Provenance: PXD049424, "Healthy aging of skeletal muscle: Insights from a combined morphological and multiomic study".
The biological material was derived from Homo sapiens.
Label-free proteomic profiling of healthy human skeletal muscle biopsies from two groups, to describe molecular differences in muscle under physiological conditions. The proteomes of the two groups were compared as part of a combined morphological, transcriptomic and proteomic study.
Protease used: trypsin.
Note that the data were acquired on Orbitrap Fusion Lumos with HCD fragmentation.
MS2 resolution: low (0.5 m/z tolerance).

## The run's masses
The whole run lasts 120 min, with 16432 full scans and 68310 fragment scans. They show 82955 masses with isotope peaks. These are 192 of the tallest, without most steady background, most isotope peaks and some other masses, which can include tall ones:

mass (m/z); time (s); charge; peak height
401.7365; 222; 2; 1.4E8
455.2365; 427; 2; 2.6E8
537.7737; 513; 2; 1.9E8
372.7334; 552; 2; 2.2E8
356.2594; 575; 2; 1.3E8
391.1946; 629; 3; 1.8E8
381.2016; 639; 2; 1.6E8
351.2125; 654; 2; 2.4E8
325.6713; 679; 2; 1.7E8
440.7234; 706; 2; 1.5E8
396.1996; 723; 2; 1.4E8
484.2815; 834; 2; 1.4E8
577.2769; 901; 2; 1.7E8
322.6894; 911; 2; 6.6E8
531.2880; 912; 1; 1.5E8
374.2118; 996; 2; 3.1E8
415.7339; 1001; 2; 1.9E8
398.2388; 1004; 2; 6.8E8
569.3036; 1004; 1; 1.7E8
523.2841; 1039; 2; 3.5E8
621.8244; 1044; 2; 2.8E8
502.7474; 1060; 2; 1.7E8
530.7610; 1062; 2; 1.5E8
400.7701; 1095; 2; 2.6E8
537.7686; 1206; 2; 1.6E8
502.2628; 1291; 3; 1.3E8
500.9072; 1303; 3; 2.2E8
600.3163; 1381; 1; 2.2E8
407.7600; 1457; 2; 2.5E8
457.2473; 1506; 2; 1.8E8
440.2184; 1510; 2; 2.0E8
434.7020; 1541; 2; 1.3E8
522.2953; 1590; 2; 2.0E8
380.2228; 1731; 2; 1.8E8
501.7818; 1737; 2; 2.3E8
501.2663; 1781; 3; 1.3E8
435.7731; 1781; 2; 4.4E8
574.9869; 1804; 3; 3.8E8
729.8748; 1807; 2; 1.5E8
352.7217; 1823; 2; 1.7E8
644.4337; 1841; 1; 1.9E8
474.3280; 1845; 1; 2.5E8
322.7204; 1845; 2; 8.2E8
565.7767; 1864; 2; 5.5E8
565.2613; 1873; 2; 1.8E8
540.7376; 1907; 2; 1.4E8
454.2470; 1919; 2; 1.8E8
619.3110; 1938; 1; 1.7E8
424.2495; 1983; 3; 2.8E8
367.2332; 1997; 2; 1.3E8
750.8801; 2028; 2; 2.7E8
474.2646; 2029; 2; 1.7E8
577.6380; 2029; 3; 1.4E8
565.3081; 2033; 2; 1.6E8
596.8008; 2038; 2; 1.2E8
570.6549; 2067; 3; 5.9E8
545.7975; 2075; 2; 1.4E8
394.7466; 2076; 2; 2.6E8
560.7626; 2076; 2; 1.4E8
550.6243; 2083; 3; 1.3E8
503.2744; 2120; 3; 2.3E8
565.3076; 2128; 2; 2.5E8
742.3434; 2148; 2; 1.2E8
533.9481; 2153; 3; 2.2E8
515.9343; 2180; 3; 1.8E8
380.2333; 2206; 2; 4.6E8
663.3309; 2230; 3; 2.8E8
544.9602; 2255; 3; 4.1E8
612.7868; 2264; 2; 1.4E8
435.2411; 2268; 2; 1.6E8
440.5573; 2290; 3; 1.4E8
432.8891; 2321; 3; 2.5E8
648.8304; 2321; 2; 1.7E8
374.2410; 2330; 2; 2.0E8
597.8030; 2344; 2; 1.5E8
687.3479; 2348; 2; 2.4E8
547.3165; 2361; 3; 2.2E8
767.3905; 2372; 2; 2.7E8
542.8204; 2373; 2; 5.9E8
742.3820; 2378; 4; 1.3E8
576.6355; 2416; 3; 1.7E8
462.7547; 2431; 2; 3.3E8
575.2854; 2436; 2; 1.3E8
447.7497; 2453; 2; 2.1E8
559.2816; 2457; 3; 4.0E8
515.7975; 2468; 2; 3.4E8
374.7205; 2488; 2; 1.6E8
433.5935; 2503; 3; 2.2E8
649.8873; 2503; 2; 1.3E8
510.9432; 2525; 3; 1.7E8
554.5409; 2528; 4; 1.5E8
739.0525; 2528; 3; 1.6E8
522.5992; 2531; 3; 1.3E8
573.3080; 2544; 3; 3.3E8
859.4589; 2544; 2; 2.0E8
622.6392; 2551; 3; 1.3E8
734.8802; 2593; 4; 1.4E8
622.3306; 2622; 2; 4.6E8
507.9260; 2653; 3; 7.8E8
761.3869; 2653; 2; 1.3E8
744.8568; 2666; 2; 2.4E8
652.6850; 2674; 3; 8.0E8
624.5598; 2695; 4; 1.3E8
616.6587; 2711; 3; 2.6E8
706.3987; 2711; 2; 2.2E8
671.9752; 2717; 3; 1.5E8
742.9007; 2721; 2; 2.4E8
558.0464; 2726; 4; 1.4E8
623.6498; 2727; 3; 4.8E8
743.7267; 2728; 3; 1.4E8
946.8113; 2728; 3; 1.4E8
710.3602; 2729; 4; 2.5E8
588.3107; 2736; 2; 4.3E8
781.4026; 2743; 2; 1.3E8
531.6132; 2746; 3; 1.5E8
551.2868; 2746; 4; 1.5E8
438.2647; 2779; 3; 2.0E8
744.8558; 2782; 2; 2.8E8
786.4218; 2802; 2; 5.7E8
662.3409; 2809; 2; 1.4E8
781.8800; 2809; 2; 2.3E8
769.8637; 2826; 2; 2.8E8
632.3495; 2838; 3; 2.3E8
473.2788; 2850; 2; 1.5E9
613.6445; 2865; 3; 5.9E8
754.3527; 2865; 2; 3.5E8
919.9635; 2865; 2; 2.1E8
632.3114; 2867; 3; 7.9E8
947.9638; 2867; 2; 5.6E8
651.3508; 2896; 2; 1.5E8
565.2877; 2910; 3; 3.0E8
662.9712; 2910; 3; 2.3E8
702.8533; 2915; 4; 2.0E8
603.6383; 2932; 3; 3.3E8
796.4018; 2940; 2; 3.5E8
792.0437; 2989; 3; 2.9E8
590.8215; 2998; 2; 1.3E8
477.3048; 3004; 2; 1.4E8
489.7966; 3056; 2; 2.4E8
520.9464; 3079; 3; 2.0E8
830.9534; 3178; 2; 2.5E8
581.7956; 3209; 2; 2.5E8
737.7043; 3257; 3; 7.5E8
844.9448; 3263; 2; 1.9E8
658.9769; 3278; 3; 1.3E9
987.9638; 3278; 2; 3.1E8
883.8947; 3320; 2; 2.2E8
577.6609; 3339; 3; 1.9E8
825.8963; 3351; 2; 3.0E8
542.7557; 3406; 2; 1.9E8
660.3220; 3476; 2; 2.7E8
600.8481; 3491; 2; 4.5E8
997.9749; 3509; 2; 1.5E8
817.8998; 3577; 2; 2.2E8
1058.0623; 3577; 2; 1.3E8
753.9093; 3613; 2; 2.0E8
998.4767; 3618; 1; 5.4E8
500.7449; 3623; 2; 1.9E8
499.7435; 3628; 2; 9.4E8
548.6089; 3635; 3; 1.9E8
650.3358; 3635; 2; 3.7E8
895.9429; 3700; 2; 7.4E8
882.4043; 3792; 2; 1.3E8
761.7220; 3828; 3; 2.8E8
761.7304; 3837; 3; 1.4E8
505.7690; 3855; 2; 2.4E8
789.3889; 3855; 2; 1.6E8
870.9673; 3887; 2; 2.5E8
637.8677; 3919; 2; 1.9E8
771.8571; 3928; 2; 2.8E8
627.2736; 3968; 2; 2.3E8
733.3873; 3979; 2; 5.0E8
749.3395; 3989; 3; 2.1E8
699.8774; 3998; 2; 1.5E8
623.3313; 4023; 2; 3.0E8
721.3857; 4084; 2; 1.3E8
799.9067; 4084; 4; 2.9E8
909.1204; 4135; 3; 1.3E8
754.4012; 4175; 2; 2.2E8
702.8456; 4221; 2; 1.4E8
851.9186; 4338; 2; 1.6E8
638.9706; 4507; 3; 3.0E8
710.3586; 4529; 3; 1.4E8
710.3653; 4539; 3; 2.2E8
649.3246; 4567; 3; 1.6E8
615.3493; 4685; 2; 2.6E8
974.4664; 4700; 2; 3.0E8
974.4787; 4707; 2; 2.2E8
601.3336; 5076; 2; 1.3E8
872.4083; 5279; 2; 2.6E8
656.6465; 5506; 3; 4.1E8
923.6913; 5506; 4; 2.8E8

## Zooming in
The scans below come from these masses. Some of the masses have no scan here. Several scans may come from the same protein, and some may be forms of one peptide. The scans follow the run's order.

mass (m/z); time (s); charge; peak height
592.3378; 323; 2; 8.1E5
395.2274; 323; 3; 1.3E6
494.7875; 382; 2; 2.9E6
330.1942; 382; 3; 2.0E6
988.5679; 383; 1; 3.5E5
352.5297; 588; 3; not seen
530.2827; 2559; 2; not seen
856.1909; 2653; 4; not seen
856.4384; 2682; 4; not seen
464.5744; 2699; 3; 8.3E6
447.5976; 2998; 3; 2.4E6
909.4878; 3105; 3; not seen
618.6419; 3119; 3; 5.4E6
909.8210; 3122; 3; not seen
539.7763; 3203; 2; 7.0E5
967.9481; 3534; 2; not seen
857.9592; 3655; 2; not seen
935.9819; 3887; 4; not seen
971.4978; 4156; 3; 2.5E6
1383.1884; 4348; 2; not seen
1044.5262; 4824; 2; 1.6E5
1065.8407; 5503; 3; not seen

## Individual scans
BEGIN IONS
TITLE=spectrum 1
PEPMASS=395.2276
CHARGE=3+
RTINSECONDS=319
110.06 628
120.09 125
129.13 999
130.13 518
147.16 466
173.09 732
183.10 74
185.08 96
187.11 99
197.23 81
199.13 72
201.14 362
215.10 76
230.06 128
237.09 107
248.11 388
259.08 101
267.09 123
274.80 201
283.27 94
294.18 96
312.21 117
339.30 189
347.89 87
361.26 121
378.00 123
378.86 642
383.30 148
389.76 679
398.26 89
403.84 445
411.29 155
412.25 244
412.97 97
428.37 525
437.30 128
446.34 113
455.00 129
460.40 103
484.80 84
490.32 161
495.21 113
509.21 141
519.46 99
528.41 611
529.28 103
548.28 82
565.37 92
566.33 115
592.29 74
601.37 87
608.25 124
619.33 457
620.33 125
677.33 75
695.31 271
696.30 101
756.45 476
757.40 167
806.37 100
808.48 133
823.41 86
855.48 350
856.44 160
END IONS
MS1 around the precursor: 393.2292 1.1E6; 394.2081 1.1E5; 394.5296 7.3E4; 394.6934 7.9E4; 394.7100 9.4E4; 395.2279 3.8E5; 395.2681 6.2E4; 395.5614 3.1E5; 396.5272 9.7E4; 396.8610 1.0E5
Assignment: KSIVHEEITK
Estimated probability: 0.99
Matched peaks:
imm(H) 110.06
y1-H2O 129.13
y1 147.16
b2-NH3 199.13
b4++ 215.10
y2 248.11
b5++ 283.27
b3-NH3 312.21
b6++ 347.89
y3 361.26
y6++ 378.86
b4-NH3 411.29
b7++ 412.25
y7++ or b4 428.37
y8++ 484.80
y4 490.32
b9++ or y9-H2O++ 519.46
y9++ 528.41
b5 565.37
y5 619.33
y5 13C 620.33
b6-NH3 677.33
y6 756.45
y6 13C 757.40
b7 823.41
y7 855.48
y7 13C 856.44

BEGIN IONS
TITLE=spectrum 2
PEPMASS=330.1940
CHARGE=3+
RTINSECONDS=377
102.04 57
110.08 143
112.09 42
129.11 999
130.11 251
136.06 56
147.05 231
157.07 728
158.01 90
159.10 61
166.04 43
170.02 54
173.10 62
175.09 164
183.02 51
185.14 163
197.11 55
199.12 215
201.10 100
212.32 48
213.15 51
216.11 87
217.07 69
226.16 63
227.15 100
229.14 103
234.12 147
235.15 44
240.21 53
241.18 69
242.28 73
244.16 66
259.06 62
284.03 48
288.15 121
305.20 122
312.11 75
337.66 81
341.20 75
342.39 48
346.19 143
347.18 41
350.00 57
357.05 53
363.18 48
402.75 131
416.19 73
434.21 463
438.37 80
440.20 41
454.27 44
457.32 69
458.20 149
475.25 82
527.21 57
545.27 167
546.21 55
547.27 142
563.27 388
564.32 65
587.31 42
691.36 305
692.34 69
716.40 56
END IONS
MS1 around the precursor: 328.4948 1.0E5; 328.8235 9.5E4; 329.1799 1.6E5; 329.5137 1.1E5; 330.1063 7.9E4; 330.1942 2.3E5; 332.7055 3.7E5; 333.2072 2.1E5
Assignment: LALKEEASK
Estimated probability: 0.99
Matched peaks:
y1-H2O 129.11
y1 147.05
a2 157.07
b2 185.14
y2-H2O 216.11
y2 234.12
y3-NH3 288.15
y3 305.20
y6++ 346.19
y7++ 402.75
y4 434.21
y8++ 438.37
y5-H2O 545.27
y5 563.27
y5 13C 564.32
y6 691.36
y6 13C 692.34

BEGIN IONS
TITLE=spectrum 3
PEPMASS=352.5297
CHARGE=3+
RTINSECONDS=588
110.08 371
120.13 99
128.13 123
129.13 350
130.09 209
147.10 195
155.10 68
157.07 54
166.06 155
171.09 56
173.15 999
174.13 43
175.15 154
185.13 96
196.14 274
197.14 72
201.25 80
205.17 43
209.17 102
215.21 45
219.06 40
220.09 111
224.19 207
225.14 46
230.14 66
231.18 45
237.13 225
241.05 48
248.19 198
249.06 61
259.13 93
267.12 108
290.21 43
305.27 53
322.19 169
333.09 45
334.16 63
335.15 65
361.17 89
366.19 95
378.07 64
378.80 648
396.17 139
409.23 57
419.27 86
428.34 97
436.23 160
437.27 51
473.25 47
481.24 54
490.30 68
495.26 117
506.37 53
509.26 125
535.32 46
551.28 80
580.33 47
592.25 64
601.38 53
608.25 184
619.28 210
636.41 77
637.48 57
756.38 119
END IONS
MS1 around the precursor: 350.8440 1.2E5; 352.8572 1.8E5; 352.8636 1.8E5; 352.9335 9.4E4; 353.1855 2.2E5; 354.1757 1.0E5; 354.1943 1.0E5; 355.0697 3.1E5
Compared with scan 1, this peptide measures about 128.09 Da lighter. Shared peaks include that scan's y1, y2, y3, y4, y5, y6 and y6++.
Assignment: SIVHEEITK
Estimated probability: 0.99
Matched peaks:
imm(H) 110.08
y1-H2O 129.13
y1 147.10
a2 173.15
b2 201.25
y2-H2O 230.14
y2 248.19
y3 361.17
y6++ 378.80
b4-H2O or y7-H2O++ 419.27
y7++ 428.34
y4 490.30
y5 619.28
y6 756.38

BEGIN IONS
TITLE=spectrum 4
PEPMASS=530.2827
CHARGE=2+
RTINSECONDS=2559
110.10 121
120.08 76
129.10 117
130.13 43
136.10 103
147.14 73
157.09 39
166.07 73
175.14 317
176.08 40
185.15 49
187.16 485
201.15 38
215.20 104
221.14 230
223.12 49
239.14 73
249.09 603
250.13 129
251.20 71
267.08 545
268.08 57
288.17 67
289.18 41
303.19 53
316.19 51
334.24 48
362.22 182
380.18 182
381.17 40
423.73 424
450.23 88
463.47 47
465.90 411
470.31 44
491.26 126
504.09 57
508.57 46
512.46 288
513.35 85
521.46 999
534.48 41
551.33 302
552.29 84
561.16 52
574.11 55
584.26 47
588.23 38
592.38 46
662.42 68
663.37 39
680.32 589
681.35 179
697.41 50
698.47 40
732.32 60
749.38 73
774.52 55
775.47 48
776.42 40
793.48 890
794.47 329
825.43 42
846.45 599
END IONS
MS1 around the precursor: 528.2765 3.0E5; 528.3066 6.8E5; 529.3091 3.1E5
Assignment: EHLQLYTR
Estimated probability: 0.99
Matched peaks:
imm(H) 110.10
imm(Y) 136.10
y1-H2O 157.09
y1 175.14
a2 239.14
b2-H2O 249.09
b2 267.08
b3-H2O 362.22
b3 380.18
b3 13C 381.17
y7++ 465.90
b4-NH3 491.26
p-H2O++ 521.46
y4 552.29
y5-H2O 662.42
y5 680.32
y5 13C 681.35
y6 793.48
y6 13C 794.47

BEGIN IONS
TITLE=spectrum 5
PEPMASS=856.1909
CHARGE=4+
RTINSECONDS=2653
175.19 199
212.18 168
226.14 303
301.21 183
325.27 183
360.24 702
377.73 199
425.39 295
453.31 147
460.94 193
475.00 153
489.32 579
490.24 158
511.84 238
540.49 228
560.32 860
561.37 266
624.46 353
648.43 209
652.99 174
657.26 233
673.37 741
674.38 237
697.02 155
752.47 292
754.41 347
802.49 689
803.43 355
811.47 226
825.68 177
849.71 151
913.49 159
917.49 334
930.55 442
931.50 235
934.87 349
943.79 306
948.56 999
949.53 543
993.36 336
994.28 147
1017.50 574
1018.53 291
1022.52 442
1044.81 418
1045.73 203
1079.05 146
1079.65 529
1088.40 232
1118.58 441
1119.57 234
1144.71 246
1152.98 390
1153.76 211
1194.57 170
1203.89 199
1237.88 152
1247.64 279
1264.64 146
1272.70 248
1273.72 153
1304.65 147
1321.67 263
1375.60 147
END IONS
Assignment: ASAAPKPEPVPVQKPTVTSVCSETSQELAEGQR
Estimated probability: 0.90
Matched peaks:
y1 175.19
b3-H2O 212.18
b4 301.21
y3 360.24
b9++ 425.39
b10++ 475.00
y4 489.32
y4 13C 490.24
y5 560.32
y5 13C 561.37
y11++ 624.46
y6 673.37
y6 13C 674.38
b21+++ 697.02
b8 752.47
y7 802.49
y7 13C 803.43
y23+++ or b25-H2O+++ 825.68
b17++ 849.71
y8-NH3 913.49
b27+++ 917.49
y8 930.55
b19++ 943.79
b10 948.56
b10 13C 949.53
b20++ 993.36
y9 1017.50
y9 13C 1018.53
b21++ 1044.81
b22++ 1088.40
y10 1118.58
y10 13C 1119.57
b12 1144.71
b23++ 1152.98
y23++ or b25-H2O++ 1237.88
y11 1247.64
b13 1272.70
b13 13C 1273.72
b27++ 1375.60

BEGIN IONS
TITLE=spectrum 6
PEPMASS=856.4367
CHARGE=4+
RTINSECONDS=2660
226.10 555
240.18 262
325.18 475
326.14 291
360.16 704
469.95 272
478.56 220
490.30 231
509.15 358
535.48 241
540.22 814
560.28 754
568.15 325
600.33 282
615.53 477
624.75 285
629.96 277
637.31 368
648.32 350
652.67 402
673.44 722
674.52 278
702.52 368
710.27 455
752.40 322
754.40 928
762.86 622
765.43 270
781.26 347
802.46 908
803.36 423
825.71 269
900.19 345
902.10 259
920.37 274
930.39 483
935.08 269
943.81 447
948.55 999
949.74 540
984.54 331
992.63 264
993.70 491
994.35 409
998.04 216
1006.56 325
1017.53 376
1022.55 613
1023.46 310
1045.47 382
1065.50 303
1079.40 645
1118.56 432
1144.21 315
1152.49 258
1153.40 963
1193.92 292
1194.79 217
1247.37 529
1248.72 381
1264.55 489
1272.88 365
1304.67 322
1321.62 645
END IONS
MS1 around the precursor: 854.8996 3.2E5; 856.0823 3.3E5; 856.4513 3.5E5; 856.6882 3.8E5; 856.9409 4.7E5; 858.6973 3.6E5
Assignment: ASAAPKPEPVPVQKPTVTSVCSETSQELAEGQR isolated at M+1
Estimated probability: 0.90
Matched peaks:
y3 360.16
y5 560.28
b18+++ 600.33
y6 673.44
y6 13C 674.52
b8 752.40
y7 802.46
y7 13C 803.36
y23+++ or b25-H2O+++ 825.71
b18++ 900.19
y8 930.39
b19++ 943.81
b10 948.55
b10 13C 949.74
y9 1017.53
y10 1118.56
b23++ 1152.49

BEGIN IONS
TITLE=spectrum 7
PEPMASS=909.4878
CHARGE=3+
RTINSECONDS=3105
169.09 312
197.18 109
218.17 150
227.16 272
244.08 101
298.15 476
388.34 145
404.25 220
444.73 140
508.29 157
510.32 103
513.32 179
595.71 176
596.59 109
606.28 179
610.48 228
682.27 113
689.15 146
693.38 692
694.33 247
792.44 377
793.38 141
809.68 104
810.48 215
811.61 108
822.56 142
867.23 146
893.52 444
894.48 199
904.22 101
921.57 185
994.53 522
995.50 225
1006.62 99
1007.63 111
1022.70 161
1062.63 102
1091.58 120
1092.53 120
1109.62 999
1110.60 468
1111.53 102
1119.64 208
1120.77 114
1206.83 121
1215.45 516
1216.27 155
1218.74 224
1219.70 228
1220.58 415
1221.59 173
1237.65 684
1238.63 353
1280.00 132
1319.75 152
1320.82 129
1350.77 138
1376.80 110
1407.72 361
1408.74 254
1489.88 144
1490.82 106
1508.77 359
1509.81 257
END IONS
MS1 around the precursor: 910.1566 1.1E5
Assignment: APEPISSKPVIVTGLQDTTVSSDSVAK
Estimated probability: 0.99
Matched peaks:
b2 169.09
y2 218.17
b3 298.15
y4 404.25
b5 508.29
y6 606.28
b14++ 689.15
y7 693.38
y7 13C 694.33
y8 792.44
y8 13C 793.38
b16++ 809.68
b8 810.48
b8 13C 811.61
b17++ 867.23
y9 893.52
y9 13C 894.48
y10 994.53
y10 13C 995.50
b10 1006.62
y11-H2O 1091.58
y11 1109.62
y11 13C 1110.60
b11 1119.64
b11 13C 1120.77
y24++ 1215.45
b12 1218.74
y12-H2O 1219.70
y12-NH3 1220.58
y12-NH3 13C 1221.59
y12 1237.65
y12 13C 1238.63
y25++ 1280.00
b13 1319.75
b13 13C 1320.82
y13 1350.77
b14 1376.80
y14 1407.72
y14 13C 1408.74
b15 1489.88
b15 13C 1490.82
y15 1508.77
y15 13C 1509.81

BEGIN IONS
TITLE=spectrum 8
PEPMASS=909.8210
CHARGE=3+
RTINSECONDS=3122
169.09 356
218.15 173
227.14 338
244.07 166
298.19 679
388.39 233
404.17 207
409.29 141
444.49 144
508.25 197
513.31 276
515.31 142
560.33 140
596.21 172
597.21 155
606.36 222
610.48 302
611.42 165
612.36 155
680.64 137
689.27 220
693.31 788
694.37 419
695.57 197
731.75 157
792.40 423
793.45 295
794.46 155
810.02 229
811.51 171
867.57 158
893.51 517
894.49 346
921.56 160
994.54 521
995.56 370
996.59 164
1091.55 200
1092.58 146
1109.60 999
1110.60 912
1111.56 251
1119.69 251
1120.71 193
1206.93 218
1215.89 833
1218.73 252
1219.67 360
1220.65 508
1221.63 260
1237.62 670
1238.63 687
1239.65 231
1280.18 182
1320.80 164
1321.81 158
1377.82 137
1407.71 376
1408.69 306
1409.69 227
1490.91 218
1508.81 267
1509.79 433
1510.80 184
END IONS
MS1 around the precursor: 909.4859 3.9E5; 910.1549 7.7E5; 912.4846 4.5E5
Assignment: no peptide assigned

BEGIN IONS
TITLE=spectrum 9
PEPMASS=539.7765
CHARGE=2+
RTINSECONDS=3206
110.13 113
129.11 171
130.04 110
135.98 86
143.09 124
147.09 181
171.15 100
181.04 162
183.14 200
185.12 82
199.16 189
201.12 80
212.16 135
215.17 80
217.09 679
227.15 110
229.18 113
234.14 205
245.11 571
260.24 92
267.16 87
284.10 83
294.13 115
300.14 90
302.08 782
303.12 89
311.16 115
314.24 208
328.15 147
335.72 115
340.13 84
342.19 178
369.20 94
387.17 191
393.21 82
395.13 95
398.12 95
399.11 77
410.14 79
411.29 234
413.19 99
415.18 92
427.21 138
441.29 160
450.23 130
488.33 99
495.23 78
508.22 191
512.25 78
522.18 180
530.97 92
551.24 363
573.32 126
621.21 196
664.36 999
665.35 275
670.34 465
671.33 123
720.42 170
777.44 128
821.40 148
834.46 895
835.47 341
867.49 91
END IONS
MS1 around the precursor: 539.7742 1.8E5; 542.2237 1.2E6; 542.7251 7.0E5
Assignment: DEGILTCISK
Estimated probability: 0.90
Matched peaks:
y1-H2O 129.11
y1 147.09
a2 217.09
b2-H2O 227.15
y2 234.14
b2 245.11
b3-H2O 284.10
b3 302.08
a4 387.17
b4 415.18
y4 450.23
p-H2O++ 530.97
y5 551.24
y6 664.36
y6 13C 665.35
y7 777.44
y8 834.46
y8 13C 835.47

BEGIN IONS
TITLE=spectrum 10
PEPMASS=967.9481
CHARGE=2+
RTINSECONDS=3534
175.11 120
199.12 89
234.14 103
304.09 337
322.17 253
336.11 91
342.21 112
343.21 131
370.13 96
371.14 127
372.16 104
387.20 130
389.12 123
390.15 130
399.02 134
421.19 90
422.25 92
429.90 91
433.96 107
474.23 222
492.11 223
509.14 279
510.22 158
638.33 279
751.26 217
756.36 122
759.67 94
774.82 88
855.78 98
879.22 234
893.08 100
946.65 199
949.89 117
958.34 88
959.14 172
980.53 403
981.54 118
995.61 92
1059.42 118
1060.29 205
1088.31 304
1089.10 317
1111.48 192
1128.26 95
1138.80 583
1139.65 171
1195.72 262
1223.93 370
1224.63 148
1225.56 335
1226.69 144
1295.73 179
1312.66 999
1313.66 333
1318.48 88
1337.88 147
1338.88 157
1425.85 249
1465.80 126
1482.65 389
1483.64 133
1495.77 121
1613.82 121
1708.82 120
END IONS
Assignment: SSFMGISNMTQLESSTSK
Estimated probability: 0.99
Matched peaks:
b2 175.11
y2 234.14
b3-H2O 304.09
b3 322.17
y4 422.25
b5-H2O 492.11
y5 509.14
y6 638.33
y7 751.26
y8 879.22
p-H2O++ 959.14
y9 980.53
y9 13C 981.54
y10 1111.48
y11 1225.56
y11 13C 1226.69
y12 1312.66
y12 13C 1313.66
y13 1425.85
y14 1482.65
y14 13C 1483.64
b14-H2O 1495.77
y15 1613.82

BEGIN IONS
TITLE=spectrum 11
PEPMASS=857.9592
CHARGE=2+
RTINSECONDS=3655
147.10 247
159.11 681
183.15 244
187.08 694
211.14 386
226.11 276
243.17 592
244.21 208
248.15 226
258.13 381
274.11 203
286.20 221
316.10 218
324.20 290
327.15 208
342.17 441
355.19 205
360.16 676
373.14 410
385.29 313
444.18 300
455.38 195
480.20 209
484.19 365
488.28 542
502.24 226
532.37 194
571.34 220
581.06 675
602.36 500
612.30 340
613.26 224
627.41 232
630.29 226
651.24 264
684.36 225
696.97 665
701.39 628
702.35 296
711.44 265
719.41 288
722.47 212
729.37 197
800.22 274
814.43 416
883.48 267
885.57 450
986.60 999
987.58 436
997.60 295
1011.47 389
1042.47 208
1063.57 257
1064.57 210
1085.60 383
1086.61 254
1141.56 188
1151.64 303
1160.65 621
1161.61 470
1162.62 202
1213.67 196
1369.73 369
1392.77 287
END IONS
Assignment: SVADEQVTAIVNKPLM
Estimated probability: 0.99
Matched peaks:
a2 159.11
b2 187.08
b3 258.13
y3-H2O 342.17
b4-H2O 355.19
y3 360.16
b4 373.14
b5-H2O 484.19
y4 488.28
b5 502.24
y5 602.36
b6-H2O 612.30
b6 630.29
y6-NH3 684.36
y6 701.39
y6 13C 702.35
b7-H2O 711.44
b7 729.37
y7 814.43
b9-H2O 883.48
y8 885.57
y9 986.60
y9 13C 987.58
y10 1085.60
y10 13C 1086.61
y11 1213.67

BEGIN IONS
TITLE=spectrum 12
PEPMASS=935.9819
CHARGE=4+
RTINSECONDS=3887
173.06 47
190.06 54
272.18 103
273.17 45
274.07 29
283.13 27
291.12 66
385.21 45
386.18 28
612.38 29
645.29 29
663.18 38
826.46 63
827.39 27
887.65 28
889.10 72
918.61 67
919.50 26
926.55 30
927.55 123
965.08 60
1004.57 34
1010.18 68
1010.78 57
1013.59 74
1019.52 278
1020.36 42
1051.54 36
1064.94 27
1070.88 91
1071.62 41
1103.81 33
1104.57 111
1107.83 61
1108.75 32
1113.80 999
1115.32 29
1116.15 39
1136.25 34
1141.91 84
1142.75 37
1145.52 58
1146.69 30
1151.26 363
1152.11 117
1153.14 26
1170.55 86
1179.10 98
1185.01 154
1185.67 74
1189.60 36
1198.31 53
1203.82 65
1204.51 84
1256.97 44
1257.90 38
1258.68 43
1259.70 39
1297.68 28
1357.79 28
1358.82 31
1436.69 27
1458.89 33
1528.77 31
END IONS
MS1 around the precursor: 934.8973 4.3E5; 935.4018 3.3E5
Assignment: unknown

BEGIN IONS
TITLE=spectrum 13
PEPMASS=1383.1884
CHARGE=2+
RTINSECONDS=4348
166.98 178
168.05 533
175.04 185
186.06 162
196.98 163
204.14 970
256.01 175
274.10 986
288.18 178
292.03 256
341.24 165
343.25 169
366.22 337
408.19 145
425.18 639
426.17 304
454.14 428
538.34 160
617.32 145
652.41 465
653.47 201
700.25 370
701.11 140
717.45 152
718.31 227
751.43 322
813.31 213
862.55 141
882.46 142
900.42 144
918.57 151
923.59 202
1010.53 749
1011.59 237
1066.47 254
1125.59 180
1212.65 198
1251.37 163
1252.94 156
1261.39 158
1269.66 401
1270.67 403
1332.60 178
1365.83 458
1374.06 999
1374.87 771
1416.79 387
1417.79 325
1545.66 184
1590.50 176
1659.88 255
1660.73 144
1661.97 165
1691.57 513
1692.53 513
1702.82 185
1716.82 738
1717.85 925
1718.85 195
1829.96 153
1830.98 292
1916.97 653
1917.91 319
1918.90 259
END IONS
Assignment: QDGGLYTLSLGNEFGSDSATVNIHIR isolated at M+1
Estimated probability: 0.95
Matched peaks:
y1 175.04
y2 288.18
b4-NH3 341.24
y3-NH3 408.19
y3 425.18
b5-NH3 454.14
y4 538.34
b6-NH3 617.32
y5 652.41
y5 13C 653.47
b7-H2O 717.45
b7-NH3 718.31
y6 751.43
b9-NH3 918.57
y8 923.59
y9 1010.53
y9 13C 1011.59
y10 1125.59
y11 1212.65
y24++ 1261.39
y12 1269.66
y12 13C 1270.67
p-H2O++ 1374.06
y13 1416.79
y13 13C 1417.79
y14 1545.66
y15 1659.88
y15 13C 1660.73
y16 1716.82
y16 13C 1717.85
y17 1829.96
y18 1916.97
y18 13C 1917.91

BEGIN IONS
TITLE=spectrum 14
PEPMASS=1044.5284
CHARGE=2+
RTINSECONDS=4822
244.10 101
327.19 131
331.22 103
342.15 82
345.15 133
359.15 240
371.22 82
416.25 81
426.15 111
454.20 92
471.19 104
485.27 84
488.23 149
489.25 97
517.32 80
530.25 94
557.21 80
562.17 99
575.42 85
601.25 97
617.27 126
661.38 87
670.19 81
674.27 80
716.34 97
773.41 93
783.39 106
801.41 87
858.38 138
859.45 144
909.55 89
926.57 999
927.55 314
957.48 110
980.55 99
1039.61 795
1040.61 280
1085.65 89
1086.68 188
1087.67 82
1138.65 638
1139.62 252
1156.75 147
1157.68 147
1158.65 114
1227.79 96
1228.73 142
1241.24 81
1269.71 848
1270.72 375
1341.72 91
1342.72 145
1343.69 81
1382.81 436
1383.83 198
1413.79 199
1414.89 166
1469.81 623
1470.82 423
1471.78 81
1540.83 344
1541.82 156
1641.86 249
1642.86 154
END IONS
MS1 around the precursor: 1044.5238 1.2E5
Assignment: GQCSATASLMVLPLVEEPSR
Estimated probability: 0.90
Matched peaks:
y2-H2O 244.10
y3-NH3 342.15
b4-NH3 or y3 359.15
y4-NH3 471.19
y4 488.23
b6-H2O 530.25
b7-H2O 601.25
y5 617.27
y6 716.34
b9-H2O 801.41
y8-NH3 909.55
y8 926.57
y8 13C 927.55
y9 1039.61
y9 13C 1040.61
y10 1138.65
y10 13C 1139.62
y11 1269.71
y11 13C 1270.72
y12 1382.81
y12 13C 1383.83
y13 1469.81
y13 13C 1470.82
b15 1471.78
y14 1540.83
y14 13C 1541.82
y15 1641.86
y15 13C 1642.86

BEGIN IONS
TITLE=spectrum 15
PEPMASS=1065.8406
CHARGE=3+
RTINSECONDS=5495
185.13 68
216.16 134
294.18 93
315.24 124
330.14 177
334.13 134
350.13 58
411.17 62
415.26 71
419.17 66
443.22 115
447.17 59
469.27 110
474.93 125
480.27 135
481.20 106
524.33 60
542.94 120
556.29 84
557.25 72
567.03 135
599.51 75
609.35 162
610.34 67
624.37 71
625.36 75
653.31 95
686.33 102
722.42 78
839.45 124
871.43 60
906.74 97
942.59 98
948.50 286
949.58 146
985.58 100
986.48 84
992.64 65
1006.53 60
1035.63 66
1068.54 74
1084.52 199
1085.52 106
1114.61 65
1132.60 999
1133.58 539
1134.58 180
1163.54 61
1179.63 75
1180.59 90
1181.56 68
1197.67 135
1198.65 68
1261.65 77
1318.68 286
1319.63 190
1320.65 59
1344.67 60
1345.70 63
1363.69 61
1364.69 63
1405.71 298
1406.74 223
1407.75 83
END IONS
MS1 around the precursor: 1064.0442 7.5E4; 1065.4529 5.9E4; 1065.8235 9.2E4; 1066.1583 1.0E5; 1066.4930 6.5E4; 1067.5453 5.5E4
Assignment: SQNINEGQNVLFTCEISGEPSPEIEWFK
Estimated probability: 0.90
Matched peaks:
b2 216.16
y2 294.18
b3 330.14
a4 415.26
b4 443.22
y7++ 474.93
y3 480.27
b10++ 542.94
y9++ 567.03
y4 609.35
y4 13C 610.34
b6 686.33
y5 722.42
b15++ 839.45
b8 871.43
y7 948.50
y7 13C 949.58
b9 985.58
y8 1035.63
b10 1084.52
b10 13C 1085.52
y9-H2O 1114.61
y9 1132.60
y9 13C 1133.58
b11-H2O 1179.63
b11-NH3 1180.59
b11-NH3 13C 1181.56
b11 1197.67
b11 13C 1198.65
y10 1261.65
y11 1318.68
y11 13C 1319.63
b12 1344.67
y12 1405.71
y12 13C 1406.74

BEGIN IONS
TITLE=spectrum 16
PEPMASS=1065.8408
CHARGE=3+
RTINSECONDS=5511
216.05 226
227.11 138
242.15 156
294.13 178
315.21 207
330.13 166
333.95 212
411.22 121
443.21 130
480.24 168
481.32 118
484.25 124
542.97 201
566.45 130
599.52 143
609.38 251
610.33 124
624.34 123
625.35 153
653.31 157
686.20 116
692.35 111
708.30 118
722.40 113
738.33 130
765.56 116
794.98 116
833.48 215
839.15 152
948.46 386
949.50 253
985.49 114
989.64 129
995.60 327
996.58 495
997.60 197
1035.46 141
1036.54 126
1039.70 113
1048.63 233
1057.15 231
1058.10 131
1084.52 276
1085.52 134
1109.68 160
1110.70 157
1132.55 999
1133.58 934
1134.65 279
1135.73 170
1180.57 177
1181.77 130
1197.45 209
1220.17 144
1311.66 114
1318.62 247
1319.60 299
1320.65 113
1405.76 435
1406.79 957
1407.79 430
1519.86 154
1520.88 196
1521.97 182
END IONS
The same precursor as scan 15 and at about the same time. The peaks in common include scan 15's y3, y4, y5, y7, y8, y9, y11 and y12.
Assignment: SQNINEGQNVLFTCEISGEPSPEIEWFK
Estimated probability: 0.90
Matched peaks:
b2 216.05
y2 294.13
b3 330.13
b4 443.21
y3 480.24
y4 609.38
y4 13C 610.33
b6 686.20
y5 722.40
y7 948.46
y7 13C 949.50
b9 985.49
y8 1035.46
b10 1084.52
b10 13C 1085.52
y9 1132.55
b11-NH3 1180.57
b11-NH3 13C 1181.77
b11 1197.45
y11 1318.62
y12 1405.76

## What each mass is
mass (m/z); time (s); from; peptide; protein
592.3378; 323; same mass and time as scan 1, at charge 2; KSIVHEEITK; TTN
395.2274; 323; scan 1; KSIVHEEITK; TTN
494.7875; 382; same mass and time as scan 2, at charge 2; LALKEEASK; TTN
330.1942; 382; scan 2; LALKEEASK; TTN
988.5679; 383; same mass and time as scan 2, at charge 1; LALKEEASK; TTN
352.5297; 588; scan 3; SIVHEEITK; TTN
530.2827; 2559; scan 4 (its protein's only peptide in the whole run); EHLQLYTR; ABCA2 (rests on one peptide)
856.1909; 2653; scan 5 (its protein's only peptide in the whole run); ASAAPKPEPVPVQKPTVTSVCSETSQELAEGQR; PDLIM5 (or a close relative) (rests on one peptide)
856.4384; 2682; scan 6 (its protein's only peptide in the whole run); ASAAPKPEPVPVQKPTVTSVCSETSQELAEGQR isolated at M+1; PDLIM5 (or a close relative) (rests on one peptide)
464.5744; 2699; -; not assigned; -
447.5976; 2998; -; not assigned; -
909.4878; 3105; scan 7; APEPISSKPVIVTGLQDTTVSSDSVAK; TTN
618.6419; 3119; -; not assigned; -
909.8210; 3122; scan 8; not assigned; -
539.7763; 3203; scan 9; DEGILTCISK; TTN
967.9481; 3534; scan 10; SSFMGISNMTQLESSTSK; TTN
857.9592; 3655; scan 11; SVADEQVTAIVNKPLM; JPH1
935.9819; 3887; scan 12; not assigned; -
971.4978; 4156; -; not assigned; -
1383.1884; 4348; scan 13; QDGGLYTLSLGNEFGSDSATVNIHIR isolated at M+1; TTN
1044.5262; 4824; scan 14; GQCSATASLMVLPLVEEPSR; TTN
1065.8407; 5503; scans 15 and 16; SQNINEGQNVLFTCEISGEPSPEIEWFK; TTN

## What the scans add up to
- Scans 1, 2, 3, 7, 9, 10, 13, 14, 15 and 16: 9 peptides of Titin (TTN, Q8WZ42). These scans cover residues 33771-33797, 33920-33928, 33945-33954, 34030-34039, 34069-34096, 34140-34159, 34228-34245 and 34323-34348 of its 34350 residues.